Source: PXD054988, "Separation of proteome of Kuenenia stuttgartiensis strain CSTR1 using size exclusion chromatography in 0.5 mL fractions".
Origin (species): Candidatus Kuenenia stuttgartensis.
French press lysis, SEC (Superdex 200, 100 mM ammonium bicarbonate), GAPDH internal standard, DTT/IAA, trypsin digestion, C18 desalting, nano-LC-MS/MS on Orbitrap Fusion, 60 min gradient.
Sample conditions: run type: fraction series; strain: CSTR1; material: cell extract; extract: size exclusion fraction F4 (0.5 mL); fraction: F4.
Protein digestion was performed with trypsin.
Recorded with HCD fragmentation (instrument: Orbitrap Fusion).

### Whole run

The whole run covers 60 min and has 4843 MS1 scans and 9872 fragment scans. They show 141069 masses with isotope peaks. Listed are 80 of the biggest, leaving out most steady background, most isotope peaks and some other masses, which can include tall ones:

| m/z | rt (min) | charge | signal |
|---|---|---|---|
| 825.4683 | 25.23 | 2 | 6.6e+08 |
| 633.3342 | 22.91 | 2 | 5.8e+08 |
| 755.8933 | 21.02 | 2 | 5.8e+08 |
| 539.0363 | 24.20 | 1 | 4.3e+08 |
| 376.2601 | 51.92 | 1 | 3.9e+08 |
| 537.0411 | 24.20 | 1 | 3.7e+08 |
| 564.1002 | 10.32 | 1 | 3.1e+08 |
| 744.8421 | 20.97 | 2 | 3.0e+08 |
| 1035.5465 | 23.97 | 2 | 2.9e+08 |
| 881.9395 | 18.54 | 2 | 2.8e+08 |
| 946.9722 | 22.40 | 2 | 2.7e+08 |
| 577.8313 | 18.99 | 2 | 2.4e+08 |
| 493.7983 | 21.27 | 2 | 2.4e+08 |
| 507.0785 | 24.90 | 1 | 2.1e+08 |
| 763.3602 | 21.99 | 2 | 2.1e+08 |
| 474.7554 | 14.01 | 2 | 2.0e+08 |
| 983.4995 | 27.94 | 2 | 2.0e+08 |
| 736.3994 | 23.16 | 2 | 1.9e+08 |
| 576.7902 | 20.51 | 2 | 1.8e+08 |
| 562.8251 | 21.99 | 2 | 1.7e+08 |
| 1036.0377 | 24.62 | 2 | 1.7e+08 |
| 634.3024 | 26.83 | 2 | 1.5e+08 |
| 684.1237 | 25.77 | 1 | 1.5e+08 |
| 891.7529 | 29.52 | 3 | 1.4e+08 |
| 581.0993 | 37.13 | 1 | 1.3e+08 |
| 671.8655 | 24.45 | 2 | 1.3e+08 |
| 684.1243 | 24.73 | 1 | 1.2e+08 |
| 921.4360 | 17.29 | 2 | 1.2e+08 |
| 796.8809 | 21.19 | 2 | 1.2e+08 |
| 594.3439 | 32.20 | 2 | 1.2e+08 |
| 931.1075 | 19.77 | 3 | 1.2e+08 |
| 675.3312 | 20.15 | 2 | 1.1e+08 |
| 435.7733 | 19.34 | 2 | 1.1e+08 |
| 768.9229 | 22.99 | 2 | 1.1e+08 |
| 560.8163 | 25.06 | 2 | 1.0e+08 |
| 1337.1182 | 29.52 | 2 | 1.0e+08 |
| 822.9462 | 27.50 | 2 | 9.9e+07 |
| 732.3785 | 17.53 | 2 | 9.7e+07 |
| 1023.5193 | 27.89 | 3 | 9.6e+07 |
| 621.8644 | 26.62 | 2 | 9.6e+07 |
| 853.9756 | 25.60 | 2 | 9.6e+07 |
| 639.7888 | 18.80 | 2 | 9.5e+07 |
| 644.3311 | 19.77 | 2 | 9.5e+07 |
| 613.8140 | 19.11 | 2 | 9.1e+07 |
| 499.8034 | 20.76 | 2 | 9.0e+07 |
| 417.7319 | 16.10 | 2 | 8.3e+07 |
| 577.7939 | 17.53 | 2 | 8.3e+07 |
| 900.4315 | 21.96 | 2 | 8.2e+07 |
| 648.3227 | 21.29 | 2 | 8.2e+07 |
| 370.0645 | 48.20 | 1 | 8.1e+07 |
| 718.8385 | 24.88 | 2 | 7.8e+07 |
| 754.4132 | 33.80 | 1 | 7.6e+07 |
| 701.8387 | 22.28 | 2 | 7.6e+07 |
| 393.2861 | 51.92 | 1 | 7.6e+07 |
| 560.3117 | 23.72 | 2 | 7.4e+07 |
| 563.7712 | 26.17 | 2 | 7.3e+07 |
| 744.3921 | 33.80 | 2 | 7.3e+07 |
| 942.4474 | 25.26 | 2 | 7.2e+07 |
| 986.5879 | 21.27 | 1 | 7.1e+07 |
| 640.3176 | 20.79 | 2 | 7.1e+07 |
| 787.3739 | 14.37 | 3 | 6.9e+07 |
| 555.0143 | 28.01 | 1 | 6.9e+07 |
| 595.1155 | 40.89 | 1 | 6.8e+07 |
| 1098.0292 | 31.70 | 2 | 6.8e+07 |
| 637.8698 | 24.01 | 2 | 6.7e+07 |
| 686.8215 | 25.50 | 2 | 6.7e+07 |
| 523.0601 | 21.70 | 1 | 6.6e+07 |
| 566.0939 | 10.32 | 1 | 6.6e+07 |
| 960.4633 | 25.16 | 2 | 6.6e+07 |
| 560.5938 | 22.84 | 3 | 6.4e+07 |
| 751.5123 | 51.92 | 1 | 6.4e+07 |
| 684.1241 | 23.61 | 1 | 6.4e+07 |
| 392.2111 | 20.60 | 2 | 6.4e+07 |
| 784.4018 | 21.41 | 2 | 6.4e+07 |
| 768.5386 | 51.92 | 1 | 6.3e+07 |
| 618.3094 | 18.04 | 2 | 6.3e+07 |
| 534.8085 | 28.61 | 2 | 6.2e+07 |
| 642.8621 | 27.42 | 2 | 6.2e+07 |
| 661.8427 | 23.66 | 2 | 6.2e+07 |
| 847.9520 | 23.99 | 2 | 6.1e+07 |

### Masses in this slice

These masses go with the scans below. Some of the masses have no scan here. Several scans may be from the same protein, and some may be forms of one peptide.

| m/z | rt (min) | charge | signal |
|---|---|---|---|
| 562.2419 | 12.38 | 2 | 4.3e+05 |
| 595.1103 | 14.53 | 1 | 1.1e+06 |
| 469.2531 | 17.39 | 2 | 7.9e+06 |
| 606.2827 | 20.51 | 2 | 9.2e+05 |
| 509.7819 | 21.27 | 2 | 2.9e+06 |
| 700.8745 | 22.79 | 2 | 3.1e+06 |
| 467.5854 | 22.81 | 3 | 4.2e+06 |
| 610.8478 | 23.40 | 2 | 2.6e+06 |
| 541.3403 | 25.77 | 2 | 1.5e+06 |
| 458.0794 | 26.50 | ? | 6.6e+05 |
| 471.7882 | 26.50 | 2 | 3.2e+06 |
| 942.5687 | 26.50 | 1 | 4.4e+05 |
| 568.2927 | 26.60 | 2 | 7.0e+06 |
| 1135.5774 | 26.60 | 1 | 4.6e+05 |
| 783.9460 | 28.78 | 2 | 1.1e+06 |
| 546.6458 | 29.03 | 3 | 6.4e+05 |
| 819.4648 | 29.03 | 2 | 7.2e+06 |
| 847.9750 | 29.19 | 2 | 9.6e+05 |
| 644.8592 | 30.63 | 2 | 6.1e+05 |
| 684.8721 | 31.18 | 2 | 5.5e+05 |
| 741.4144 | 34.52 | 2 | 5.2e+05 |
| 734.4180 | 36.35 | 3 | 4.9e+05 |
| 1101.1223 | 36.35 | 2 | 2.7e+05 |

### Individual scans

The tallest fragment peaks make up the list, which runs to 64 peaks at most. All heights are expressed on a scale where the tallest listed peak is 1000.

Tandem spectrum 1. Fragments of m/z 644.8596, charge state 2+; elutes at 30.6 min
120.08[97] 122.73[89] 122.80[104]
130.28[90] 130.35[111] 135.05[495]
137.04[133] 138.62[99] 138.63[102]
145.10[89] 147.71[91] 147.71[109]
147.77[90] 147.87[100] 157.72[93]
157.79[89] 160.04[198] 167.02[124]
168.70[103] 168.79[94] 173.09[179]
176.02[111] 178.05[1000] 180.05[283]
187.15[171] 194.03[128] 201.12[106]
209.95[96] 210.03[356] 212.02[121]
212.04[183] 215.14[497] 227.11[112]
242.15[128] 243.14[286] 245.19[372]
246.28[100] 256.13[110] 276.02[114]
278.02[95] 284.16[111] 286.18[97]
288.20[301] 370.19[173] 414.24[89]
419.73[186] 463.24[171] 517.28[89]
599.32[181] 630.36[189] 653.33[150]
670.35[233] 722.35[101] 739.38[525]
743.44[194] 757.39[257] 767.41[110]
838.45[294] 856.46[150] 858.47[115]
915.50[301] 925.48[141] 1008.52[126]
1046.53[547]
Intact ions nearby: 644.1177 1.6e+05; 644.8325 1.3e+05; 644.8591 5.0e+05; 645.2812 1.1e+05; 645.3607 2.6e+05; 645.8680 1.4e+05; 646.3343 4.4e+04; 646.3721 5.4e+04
First choice: TALQNAASVSTLL
Confidence: 99%
Fragment ions: a2 (145.10); b2 (173.09); y2 (245.19); b3 (286.18); b4 (414.24); b6 (599.32); b7-NH3 (653.33); b7 (670.35); b8-H2O (739.38); b8 (757.39); b9-H2O (838.45); b9 (856.46); b10-H2O (925.48)

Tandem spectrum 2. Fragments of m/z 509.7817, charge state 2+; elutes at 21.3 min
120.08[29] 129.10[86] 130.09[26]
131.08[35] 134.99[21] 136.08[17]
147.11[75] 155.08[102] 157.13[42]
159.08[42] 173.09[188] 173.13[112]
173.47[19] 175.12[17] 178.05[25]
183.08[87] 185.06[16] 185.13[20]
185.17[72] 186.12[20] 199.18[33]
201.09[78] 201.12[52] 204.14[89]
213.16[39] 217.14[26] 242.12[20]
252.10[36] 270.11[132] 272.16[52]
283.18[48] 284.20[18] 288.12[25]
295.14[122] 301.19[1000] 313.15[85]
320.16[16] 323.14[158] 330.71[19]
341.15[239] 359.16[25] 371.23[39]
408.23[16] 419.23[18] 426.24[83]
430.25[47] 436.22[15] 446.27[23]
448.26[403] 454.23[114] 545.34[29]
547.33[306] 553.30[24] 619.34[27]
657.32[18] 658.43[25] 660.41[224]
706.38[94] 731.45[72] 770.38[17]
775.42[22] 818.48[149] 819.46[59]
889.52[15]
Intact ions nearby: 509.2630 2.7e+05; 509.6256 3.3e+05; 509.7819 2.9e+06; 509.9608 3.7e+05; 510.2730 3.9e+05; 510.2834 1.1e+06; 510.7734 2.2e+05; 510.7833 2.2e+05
First choice: EASAIVFPGK
Confidence: 99%
Fragment ions: immonium F (120.08); y1-H2O (129.10); y1-NH3 (130.09); internal AS-CO (131.08); y1 (147.11); internal PG (155.08); internal AI-CO (157.13); internal AS (159.08); a2 (173.09); b2-H2O (183.08); internal AI (185.13); internal IV-CO (185.17); y2-H2O (186.12); b2 (201.09); y2 (204.14); internal IV (213.16); b3-H2O (270.11); internal SAI (272.16); y3-H2O (283.18); internal AIV (284.20); b3 (288.12); y3 (301.19); y6²⁺ (330.71); b4-H2O (341.15); b4 (359.16); internal SAIV (371.23); y4-H2O (430.25); y4 (448.26); b5-H2O (454.23); y5 (547.33); b6-H2O (553.30); y6 (660.41); y7 (731.45); y8 (818.48); y9 (889.52)

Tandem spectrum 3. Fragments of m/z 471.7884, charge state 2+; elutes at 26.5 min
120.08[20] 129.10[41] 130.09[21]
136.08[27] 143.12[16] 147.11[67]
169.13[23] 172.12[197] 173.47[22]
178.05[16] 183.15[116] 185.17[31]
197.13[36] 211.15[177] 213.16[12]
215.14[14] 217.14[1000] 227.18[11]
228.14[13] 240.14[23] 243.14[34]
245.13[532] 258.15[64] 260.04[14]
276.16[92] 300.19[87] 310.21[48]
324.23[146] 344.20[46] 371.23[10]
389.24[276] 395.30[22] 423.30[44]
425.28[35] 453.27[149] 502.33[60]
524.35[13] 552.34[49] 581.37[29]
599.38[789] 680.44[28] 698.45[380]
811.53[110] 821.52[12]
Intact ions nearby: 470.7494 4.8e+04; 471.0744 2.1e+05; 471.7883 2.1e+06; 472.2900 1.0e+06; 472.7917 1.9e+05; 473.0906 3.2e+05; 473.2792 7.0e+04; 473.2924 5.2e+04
First choice: MLVPILEK
Confidence: 99%
Fragment ions: y1-H2O (129.10); y1-NH3 (130.09); y1 (147.11); internal VP-CO (169.13); internal PI-CO (183.15); internal LV-CO (185.17); internal VP (197.13); internal PI (211.15); internal LV (213.16); internal LE-CO (215.14); a2 (217.14); internal IL (227.18); internal LE (243.14); b2 (245.13); y2-H2O (258.15); y2 (276.16); y5²⁺ (300.19); internal LVP (310.21); internal PIL (324.23); b3 (344.20); y3-H2O (371.23); y3 (389.24); internal LVPI (423.30); internal PILE (453.27); y4 (502.33); y5-H2O (581.37); y5 (599.38); y6-H2O (680.44); y6 (698.45); y7 (811.53)

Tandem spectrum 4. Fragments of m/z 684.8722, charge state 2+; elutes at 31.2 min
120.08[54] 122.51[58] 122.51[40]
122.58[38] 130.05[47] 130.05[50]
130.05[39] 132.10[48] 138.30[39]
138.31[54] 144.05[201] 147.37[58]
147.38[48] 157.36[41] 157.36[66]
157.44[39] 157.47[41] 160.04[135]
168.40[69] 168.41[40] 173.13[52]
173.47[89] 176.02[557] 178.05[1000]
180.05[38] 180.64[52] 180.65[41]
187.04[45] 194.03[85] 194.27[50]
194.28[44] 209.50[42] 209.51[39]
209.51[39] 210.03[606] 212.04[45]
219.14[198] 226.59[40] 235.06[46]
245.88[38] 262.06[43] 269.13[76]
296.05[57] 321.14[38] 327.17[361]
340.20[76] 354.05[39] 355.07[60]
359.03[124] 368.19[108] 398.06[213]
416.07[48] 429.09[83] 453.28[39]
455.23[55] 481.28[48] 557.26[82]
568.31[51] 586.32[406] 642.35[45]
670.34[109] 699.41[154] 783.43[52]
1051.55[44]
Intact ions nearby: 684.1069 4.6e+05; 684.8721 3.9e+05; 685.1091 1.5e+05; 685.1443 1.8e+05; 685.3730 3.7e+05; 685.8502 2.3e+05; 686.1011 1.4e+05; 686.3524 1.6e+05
First choice: AAVEEGILPGGGVSL
Confidence: 90%
Fragment ions: y1 (132.10); y2 (219.14); b6 (557.26); y7-H2O (568.31); y7 (586.32); a7 (642.35); b7 (670.34); y8 (699.41); b8 (783.43); b12 (1051.55)

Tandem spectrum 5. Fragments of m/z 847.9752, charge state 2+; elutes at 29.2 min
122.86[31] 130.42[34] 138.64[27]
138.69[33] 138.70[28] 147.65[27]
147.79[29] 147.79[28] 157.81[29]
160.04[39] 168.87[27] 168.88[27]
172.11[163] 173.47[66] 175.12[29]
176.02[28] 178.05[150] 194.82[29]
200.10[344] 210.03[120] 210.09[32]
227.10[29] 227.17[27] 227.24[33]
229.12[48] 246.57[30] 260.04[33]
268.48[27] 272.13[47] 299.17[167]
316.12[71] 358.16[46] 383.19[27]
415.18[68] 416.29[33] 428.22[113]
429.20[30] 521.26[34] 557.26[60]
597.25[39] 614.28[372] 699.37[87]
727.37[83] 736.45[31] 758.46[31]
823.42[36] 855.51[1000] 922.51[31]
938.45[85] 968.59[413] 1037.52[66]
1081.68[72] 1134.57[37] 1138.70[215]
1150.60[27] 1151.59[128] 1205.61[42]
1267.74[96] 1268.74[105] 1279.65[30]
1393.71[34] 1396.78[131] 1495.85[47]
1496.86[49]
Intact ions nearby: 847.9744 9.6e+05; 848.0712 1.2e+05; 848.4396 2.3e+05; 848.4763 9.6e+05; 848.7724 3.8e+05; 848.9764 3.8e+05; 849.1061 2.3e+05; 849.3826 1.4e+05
First choice: [Carbamidomethyl]-AAVEEGILPGGGVSLLR
Confidence: 75%
Runners-up: anything else (confidence 25%)
Fragment ions: a2 (172.11); y1 (175.12); b2 (200.10); internal VE (229.12); b3 (299.17); internal EEG (316.12); internal VEE (358.16); internal VEEG (415.18); b4 (428.22); internal AVEE (429.20); b5 (557.26); b6 (614.28); a7 (699.37); b7 (727.37); y8 (758.46); y9 (855.51); y10 (968.59); y11 (1081.68); y12 (1138.70); y13 (1267.74); y13 isotope (1268.74); y14 (1396.78); y15 (1495.85); y15 isotope (1496.86)

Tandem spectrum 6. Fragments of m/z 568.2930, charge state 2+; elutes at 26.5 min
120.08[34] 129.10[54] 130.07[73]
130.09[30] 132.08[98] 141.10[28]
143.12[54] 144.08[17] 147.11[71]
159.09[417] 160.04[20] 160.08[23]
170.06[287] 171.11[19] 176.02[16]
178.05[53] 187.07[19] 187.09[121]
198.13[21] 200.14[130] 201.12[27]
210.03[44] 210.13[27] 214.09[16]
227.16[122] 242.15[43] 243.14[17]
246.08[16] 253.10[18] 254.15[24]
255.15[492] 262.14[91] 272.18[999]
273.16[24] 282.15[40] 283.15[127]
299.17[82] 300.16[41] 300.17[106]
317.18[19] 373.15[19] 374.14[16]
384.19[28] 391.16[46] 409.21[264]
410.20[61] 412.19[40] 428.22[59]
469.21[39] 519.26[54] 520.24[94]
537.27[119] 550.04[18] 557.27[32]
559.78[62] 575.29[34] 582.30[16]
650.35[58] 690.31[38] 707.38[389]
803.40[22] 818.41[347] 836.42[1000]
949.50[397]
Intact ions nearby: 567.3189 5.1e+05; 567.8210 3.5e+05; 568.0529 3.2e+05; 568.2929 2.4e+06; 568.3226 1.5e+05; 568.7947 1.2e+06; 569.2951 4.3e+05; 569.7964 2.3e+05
First choice: WIEGLQFDK
Confidence: 99%
Fragment ions: immonium F (120.08); y1-H2O (129.10); y1-NH3 (130.09); internal GL-CO (143.12); y1 (147.11); immonium W (159.09); internal GL (171.11); internal EG (187.07); internal LQ (242.15); internal IE (243.14); y2 (262.14); a2 (272.18); internal IEG-H2O (282.15); internal GLQ (299.17); internal IEG (300.16); b2 (300.17); internal QFD (391.16); y3 (409.21); y7-NH3²⁺ (410.20); internal EGLQ (428.22); y4-H2O (519.26); y4-NH3 (520.24); y4 (537.27); p-NH3²⁺ (559.78); y5 (650.35); y6 (707.38); y7-H2O (818.41); y7 (836.42); y8 (949.50)

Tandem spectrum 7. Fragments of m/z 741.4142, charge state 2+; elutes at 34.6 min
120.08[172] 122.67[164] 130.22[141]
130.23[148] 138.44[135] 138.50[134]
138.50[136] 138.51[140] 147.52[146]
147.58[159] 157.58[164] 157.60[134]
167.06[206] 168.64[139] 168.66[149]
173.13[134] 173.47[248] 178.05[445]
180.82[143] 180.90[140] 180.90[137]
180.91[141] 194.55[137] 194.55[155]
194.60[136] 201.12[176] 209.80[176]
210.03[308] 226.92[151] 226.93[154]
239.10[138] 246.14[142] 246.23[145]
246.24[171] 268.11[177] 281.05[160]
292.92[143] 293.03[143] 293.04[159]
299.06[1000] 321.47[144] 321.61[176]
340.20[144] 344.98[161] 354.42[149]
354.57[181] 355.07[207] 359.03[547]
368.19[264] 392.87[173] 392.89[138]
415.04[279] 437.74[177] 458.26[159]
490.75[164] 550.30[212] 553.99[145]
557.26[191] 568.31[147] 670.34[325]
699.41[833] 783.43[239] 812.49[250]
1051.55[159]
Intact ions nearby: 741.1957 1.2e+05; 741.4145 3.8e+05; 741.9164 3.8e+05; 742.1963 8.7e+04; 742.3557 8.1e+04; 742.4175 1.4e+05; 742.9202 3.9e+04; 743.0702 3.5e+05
Compared with scan 4, this peptide measures about 113.08 Da heavier. Shared peaks include scan 4's b6, b7, b8 and b12. Moved by the same mass: scan 4's y7 to 699.41 (y8 here), y8 to 812.49 (y9 here).
First choice: AAVEEGILPGGGVSLL
Confidence: 75%
Runners-up: anything else (confidence 25%)
Fragment ions: b6 (557.26); b7 (670.34); y8 (699.41); b8 (783.43); y9 (812.49); b12 (1051.55)

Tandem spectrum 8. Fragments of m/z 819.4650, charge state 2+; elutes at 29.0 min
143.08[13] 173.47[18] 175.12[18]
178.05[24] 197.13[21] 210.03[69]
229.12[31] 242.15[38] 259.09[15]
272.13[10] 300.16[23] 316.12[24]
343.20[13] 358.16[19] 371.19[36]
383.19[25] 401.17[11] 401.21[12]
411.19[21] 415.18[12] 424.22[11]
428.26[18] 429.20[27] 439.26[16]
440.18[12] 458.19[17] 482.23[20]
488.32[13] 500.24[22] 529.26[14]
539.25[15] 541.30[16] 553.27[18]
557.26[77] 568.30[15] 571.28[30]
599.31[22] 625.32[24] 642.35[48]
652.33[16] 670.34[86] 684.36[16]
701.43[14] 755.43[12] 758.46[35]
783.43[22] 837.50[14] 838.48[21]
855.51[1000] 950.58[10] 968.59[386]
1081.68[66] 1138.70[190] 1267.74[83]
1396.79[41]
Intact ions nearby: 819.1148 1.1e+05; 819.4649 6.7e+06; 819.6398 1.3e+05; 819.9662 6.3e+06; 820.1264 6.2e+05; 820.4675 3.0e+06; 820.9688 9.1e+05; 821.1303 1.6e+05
Compared with scan 4, this peptide measures about 269.19 Da heavier. Shared peaks include scan 4's b6, b7 and b8. Moved by the same mass: scan 4's y2 to 488.32 (y4 here), y7 to 855.51 (y9 here), y8 to 968.59 (y10 here).
First choice: AAVEEGILPGGGVSLLR
Confidence: 99%
Fragment ions: b2 (143.08); y1 (175.12); internal VE (229.12); b3 (242.15); internal EE (259.09); internal AVE (300.16); internal EEG (316.12); a4 (343.20); internal VEE (358.16); b4 (371.19); internal VEEG (415.18); y9²⁺ (428.26); internal AVEE (429.20); b5-H2O (482.23); y4 (488.32); b5 (500.24); a6 (529.26); b6-H2O (539.25); b6 (557.26); a7 (642.35); b7-H2O (652.33); b7 (670.34); y7 (701.43); a8 (755.43); y8 (758.46); b8 (783.43); y9-H2O (837.50); y9-NH3 (838.48); y9 (855.51); y10-H2O (950.58); y10 (968.59); y11 (1081.68); y12 (1138.70); y13 (1267.74); y14 (1396.79)

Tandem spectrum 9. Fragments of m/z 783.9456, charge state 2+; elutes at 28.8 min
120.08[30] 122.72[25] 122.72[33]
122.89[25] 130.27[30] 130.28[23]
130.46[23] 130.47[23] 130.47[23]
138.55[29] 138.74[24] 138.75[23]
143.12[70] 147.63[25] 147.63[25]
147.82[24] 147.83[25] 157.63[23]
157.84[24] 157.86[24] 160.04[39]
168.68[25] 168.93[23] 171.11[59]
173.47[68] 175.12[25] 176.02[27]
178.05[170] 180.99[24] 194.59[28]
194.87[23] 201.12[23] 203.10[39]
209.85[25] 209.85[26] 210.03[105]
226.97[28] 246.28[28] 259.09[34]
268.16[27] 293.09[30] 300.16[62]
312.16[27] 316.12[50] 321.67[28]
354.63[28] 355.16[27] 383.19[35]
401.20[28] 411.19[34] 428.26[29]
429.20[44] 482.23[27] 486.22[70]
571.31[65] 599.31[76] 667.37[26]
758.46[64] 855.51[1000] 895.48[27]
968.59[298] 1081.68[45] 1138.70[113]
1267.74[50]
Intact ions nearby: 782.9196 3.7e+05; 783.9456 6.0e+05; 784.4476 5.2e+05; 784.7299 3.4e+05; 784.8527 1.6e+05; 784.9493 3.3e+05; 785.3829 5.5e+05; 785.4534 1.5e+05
Compared with scan 8, this peptide measures about 71.04 Da lighter. The peaks in common include that scan's y1, y8, y9, y9²⁺, y10, y11, y12 and y13. Shifted by that mass: that scan's b3 to 171.11 (b2 here), b4 to 300.16 (b3 here), b5 to 429.20 (b4 here), b6 to 486.22 (b5 here), b7 to 599.31 (b6 here).
First choice: AVEEGILPGGGVSLLR
Confidence: 99%
Fragment ions: a2 (143.12); b2 (171.11); y1 (175.12); internal SL (201.12); internal EE (259.09); b3 (300.16); internal EEG (316.12); a4 (401.20); b4-H2O (411.19); y9²⁺ (428.26); b4 (429.20); b5 (486.22); a6 (571.31); b6 (599.31); y8 (758.46); y9 (855.51); y10 (968.59); y11 (1081.68); y12 (1138.70); y13 (1267.74)

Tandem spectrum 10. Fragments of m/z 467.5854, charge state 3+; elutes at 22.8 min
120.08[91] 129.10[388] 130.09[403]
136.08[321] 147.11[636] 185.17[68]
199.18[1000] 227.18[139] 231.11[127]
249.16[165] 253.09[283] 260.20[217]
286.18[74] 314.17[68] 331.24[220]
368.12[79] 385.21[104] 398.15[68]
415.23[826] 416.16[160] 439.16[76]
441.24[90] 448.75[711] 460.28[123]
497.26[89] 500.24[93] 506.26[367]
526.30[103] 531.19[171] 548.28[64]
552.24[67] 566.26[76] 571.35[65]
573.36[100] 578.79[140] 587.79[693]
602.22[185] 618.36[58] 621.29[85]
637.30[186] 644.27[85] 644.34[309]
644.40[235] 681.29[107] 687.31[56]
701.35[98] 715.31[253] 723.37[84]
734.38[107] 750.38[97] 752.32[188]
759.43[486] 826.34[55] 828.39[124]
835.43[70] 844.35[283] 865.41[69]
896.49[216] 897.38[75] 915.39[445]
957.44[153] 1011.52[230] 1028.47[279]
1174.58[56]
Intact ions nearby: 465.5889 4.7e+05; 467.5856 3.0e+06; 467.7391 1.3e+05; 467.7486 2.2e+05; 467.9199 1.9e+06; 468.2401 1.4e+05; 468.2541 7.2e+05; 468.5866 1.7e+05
First choice: IIYDHDALEAIK
Confidence: 99%
Fragment ions: y1-H2O (129.10); y1-NH3 (130.09); immonium Y (136.08); y1 (147.11); a2 (199.18); b2 (227.18); internal DH (253.09); y2 (260.20); internal ALE (314.17); y3 (331.24); internal DHD (368.12); internal ALEA (385.21); internal YDH (416.16); internal DHDA (439.16); y8²⁺ (448.75); y4 (460.28); y9-H2O²⁺ (497.26); y9²⁺ (506.26); internal YDHD (531.19); y5 (573.36); y10-H2O²⁺ (578.79); y10²⁺ (587.79); y11²⁺ (644.34); y6 (644.40); y7 (759.43); b7 (828.39); y8 (896.49); y9 (1011.52); y10 (1174.58)

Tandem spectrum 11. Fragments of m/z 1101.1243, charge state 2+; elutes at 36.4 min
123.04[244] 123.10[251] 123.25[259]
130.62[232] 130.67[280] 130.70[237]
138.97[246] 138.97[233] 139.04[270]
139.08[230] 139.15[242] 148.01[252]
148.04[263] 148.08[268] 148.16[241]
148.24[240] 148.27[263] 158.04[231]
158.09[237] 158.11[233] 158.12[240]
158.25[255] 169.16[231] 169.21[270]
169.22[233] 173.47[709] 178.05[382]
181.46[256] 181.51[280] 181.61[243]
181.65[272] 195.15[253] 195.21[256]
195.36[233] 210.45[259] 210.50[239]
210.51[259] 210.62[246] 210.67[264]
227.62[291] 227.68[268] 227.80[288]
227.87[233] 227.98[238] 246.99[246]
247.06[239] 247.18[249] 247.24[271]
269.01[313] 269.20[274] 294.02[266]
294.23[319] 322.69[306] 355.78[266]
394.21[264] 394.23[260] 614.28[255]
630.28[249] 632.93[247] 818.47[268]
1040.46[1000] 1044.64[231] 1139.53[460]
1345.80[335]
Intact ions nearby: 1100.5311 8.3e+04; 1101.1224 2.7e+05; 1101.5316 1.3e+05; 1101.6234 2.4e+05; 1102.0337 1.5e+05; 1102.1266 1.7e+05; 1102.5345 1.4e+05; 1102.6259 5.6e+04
First choice: TALQNAASVSTLLLTTDAIIGK
Confidence: 60%
Runners-up: anything else (confidence 40%)
Fragment ions: y8 (818.47); y10 (1044.64); y13 (1345.80)

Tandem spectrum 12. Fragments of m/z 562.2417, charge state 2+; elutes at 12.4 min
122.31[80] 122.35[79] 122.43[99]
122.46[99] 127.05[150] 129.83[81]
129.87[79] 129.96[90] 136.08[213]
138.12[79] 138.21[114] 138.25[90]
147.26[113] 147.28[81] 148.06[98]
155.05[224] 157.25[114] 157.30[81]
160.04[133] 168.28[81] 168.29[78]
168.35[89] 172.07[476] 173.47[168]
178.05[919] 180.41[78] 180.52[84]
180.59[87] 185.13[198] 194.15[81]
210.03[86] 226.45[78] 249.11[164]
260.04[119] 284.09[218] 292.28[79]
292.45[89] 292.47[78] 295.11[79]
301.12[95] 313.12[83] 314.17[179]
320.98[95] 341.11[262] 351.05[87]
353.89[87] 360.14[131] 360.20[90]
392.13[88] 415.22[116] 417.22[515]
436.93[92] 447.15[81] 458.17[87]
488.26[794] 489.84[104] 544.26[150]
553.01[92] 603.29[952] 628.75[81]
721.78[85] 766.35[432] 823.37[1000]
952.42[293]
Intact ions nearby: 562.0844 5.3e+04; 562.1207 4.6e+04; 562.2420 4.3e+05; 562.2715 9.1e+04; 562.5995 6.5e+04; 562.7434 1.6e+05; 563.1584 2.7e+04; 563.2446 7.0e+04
First choice: GNEGYDAGANR
Confidence: 99%
Fragment ions: immonium Y (136.08); b2-NH3 (155.05); b2 (172.07); b3-NH3 (284.09); b3 (301.12); b4-NH3 (341.11); y3 (360.20); y4 (417.22); y5 (488.26); y6 (603.29); y7 (766.35); y8 (823.37); y9 (952.42)

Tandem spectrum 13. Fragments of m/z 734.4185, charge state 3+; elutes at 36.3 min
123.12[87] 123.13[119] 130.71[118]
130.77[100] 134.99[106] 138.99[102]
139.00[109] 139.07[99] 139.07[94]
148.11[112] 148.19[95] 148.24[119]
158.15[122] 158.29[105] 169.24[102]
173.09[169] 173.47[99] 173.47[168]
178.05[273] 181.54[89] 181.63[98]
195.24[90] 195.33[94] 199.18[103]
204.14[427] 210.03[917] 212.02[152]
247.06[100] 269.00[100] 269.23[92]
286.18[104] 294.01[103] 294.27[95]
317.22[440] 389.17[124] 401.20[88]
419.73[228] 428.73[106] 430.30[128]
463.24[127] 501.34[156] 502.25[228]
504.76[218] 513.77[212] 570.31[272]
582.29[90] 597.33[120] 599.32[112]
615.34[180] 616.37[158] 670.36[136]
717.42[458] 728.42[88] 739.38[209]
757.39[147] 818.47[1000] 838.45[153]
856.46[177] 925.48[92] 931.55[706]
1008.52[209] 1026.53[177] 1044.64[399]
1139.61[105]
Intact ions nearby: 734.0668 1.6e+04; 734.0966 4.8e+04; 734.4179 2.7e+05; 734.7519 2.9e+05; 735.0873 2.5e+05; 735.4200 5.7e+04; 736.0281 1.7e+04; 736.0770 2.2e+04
Against scan 1, the neutral mass is about 912.53 Da heavier. Recurring here: that scan's b2, b3, b6, b7, b8 and b9.
First choice: TALQNAASVSTLLLTTDAIIGK
Confidence: 99%
Fragment ions: b2 (173.09); y2 (204.14); b3 (286.18); y3 (317.22); internal TTDA (389.17); internal TDAI (401.20); y4 (430.30); y5 (501.34); b6-NH3 (582.29); b6 (599.32); y6 (616.37); b7 (670.36); y7 (717.42); p-H2O³⁺ (728.42); b8-H2O (739.38); b8 (757.39); y8 (818.47); b9-H2O (838.45); b9 (856.46); b10-H2O (925.48); y9 (931.55); b11-H2O (1026.53); y10 (1044.64); b12-H2O (1139.61)

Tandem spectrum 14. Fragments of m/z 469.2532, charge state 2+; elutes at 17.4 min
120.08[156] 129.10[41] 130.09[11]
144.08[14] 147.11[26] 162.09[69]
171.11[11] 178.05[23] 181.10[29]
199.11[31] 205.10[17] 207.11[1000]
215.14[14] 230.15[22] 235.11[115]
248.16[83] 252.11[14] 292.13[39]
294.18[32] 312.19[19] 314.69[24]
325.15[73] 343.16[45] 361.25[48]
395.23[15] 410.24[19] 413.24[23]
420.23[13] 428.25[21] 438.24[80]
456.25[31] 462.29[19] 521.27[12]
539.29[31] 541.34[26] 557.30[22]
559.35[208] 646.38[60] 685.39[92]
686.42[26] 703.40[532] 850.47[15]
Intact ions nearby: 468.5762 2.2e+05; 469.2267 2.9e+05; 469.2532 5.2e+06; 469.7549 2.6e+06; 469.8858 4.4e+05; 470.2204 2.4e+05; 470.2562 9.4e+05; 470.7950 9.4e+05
First choice: SFGSPTITK
Confidence: 99%
Fragment ions: immonium F (120.08); y1-H2O (129.10); y1-NH3 (130.09); y1 (147.11); internal PT-CO (171.11); internal PT-H2O (181.10); internal PT (199.11); internal FG (205.10); a2 (207.11); internal TI (215.14); y2-H2O (230.15); b2 (235.11); y2 (248.16); b3 (292.13); internal PTI-H2O (294.18); internal PTI (312.19); y6-H2O²⁺ (314.69); internal GSPT (343.16); y3 (361.25); internal PTIT (413.24); y4 (462.29); y5-H2O (541.34); y5 (559.35); y6 (646.38); y7-H2O (685.39); y7 (703.40); y8 (850.47)

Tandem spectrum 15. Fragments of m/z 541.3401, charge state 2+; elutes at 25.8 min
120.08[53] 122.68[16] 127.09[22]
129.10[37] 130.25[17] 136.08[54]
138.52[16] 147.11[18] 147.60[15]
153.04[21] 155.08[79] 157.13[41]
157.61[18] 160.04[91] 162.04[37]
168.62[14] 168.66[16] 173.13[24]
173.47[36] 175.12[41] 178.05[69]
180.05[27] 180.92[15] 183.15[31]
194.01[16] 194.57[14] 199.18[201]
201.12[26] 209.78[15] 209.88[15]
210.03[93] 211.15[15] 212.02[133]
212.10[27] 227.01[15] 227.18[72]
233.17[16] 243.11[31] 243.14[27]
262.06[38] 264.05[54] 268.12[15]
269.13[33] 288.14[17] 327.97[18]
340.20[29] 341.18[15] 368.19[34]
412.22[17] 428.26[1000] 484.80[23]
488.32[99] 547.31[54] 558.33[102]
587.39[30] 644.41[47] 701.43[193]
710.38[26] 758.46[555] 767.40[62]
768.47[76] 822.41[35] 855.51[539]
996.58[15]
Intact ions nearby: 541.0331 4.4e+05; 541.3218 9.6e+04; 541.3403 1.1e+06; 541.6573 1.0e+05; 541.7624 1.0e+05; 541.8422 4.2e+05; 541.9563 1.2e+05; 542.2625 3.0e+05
Against scan 9, the neutral mass is about 485.21 Da lighter. Shared peaks include that scan's y1, y8, y9 and y9²⁺.
First choice: ILPGGGVSLLR
Confidence: 99%
Fragment ions: internal PG-CO (127.09); internal PG (155.08); internal SL-CO (173.13); y1 (175.12); internal LP-CO (183.15); a2 (199.18); internal SL (201.12); internal LP (211.15); internal PGG (212.10); b2 (227.18); internal PGGG (269.13); internal PGGGV (368.19); y9²⁺ (428.26); y10²⁺ (484.80); y4 (488.32); y5 (587.39); y6 (644.41); y7 (701.43); y8 (758.46); y9 (855.51)

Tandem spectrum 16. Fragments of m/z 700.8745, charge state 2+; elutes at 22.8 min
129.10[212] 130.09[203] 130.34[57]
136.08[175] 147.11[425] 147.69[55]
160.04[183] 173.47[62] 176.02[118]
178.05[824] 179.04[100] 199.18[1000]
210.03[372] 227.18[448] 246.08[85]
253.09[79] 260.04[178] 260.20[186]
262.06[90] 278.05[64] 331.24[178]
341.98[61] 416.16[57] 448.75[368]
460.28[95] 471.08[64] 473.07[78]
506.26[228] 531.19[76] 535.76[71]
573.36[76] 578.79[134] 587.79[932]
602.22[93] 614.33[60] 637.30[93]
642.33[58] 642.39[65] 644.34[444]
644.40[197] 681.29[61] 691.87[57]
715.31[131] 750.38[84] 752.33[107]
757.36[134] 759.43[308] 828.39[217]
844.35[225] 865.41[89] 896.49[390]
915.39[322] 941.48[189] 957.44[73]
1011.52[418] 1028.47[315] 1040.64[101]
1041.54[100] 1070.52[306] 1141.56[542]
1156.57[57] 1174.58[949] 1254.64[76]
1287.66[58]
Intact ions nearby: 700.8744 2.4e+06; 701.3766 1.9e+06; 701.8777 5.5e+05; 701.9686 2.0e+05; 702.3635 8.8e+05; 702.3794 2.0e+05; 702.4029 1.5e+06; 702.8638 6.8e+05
Same neutral mass as scan 10, in a different charge state and at about the same time. Recurring here: scan 10's y7, y8, y8²⁺, y9, y9²⁺, y10, y10²⁺ and y11²⁺.
First choice: IIYDHDALEAIK
Confidence: 99%
Fragment ions: y1-H2O (129.10); y1-NH3 (130.09); immonium Y (136.08); y1 (147.11); a2 (199.18); b2 (227.18); internal DH (253.09); y2 (260.20); y3 (331.24); internal YDH (416.16); y8²⁺ (448.75); y4 (460.28); y9²⁺ (506.26); internal YDHD (531.19); b9²⁺ (535.76); y5 (573.36); y10-H2O²⁺ (578.79); y10²⁺ (587.79); a5 (614.33); b5 (642.33); y11²⁺ (644.34); y6 (644.40); p-H2O²⁺ (691.87); b6 (757.36); y7 (759.43); b7 (828.39); y8 (896.49); b8 (941.48); y9 (1011.52); b9 (1070.52); b10 (1141.56); y10-H2O (1156.57); y10 (1174.58); b11 (1254.64); y11 (1287.66)

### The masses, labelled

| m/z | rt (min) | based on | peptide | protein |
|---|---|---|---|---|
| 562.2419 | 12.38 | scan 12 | GNEGYDAGANR | groEL |
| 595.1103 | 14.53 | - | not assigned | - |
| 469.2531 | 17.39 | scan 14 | SFGSPTITK | groEL |
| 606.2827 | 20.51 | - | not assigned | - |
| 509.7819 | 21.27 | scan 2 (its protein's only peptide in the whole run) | EASAIVFPGK | Zinc ribbon domain-containing protein (Q1PXU9) (rests on one peptide) |
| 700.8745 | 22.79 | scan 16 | IIYDHDALEAIK | groEL |
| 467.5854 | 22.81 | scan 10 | IIYDHDALEAIK | groEL |
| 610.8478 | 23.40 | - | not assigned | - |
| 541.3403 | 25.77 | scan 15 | ILPGGGVSLLR | groEL |
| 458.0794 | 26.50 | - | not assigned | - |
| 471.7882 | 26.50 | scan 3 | MLVPILEK | groEL |
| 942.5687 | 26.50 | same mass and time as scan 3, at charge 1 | MLVPILEK | groEL |
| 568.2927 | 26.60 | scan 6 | WIEGLQFDK | groEL |
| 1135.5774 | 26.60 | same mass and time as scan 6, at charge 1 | WIEGLQFDK | groEL |
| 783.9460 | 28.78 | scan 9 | AVEEGILPGGGVSLLR | groEL |
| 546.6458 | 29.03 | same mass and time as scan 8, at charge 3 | AAVEEGILPGGGVSLLR | groEL |
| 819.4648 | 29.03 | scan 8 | AAVEEGILPGGGVSLLR | groEL |
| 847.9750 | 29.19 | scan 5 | [Carbamidomethyl]-AAVEEGILPGGGVSLLR (uncertain) | groEL, if the peptide is right |
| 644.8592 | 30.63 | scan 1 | TALQNAASVSTLL | groEL |
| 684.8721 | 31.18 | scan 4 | AAVEEGILPGGGVSL | groEL |
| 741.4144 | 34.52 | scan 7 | AAVEEGILPGGGVSLL (uncertain) | groEL, if the peptide is right |
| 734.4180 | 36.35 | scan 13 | TALQNAASVSTLLLTTDAIIGK | groEL |
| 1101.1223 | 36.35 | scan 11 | TALQNAASVSTLLLTTDAIIGK (uncertain) | groEL, if the peptide is right |

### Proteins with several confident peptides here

- Scans 1, 3, 4, 6, 8, 9, 10, 12, 13, 14, 15 and 16: 11 peptides of Chaperonin GroEL (groEL, Q1PXW0, Kuenenia stuttgartiensis). These scans cover residues 48-59, 85-93, 231-239, 274-281, 447-463, 515-525 and 543-564 of its 587 residues. Scans 5, 7 and 11 may belong here too.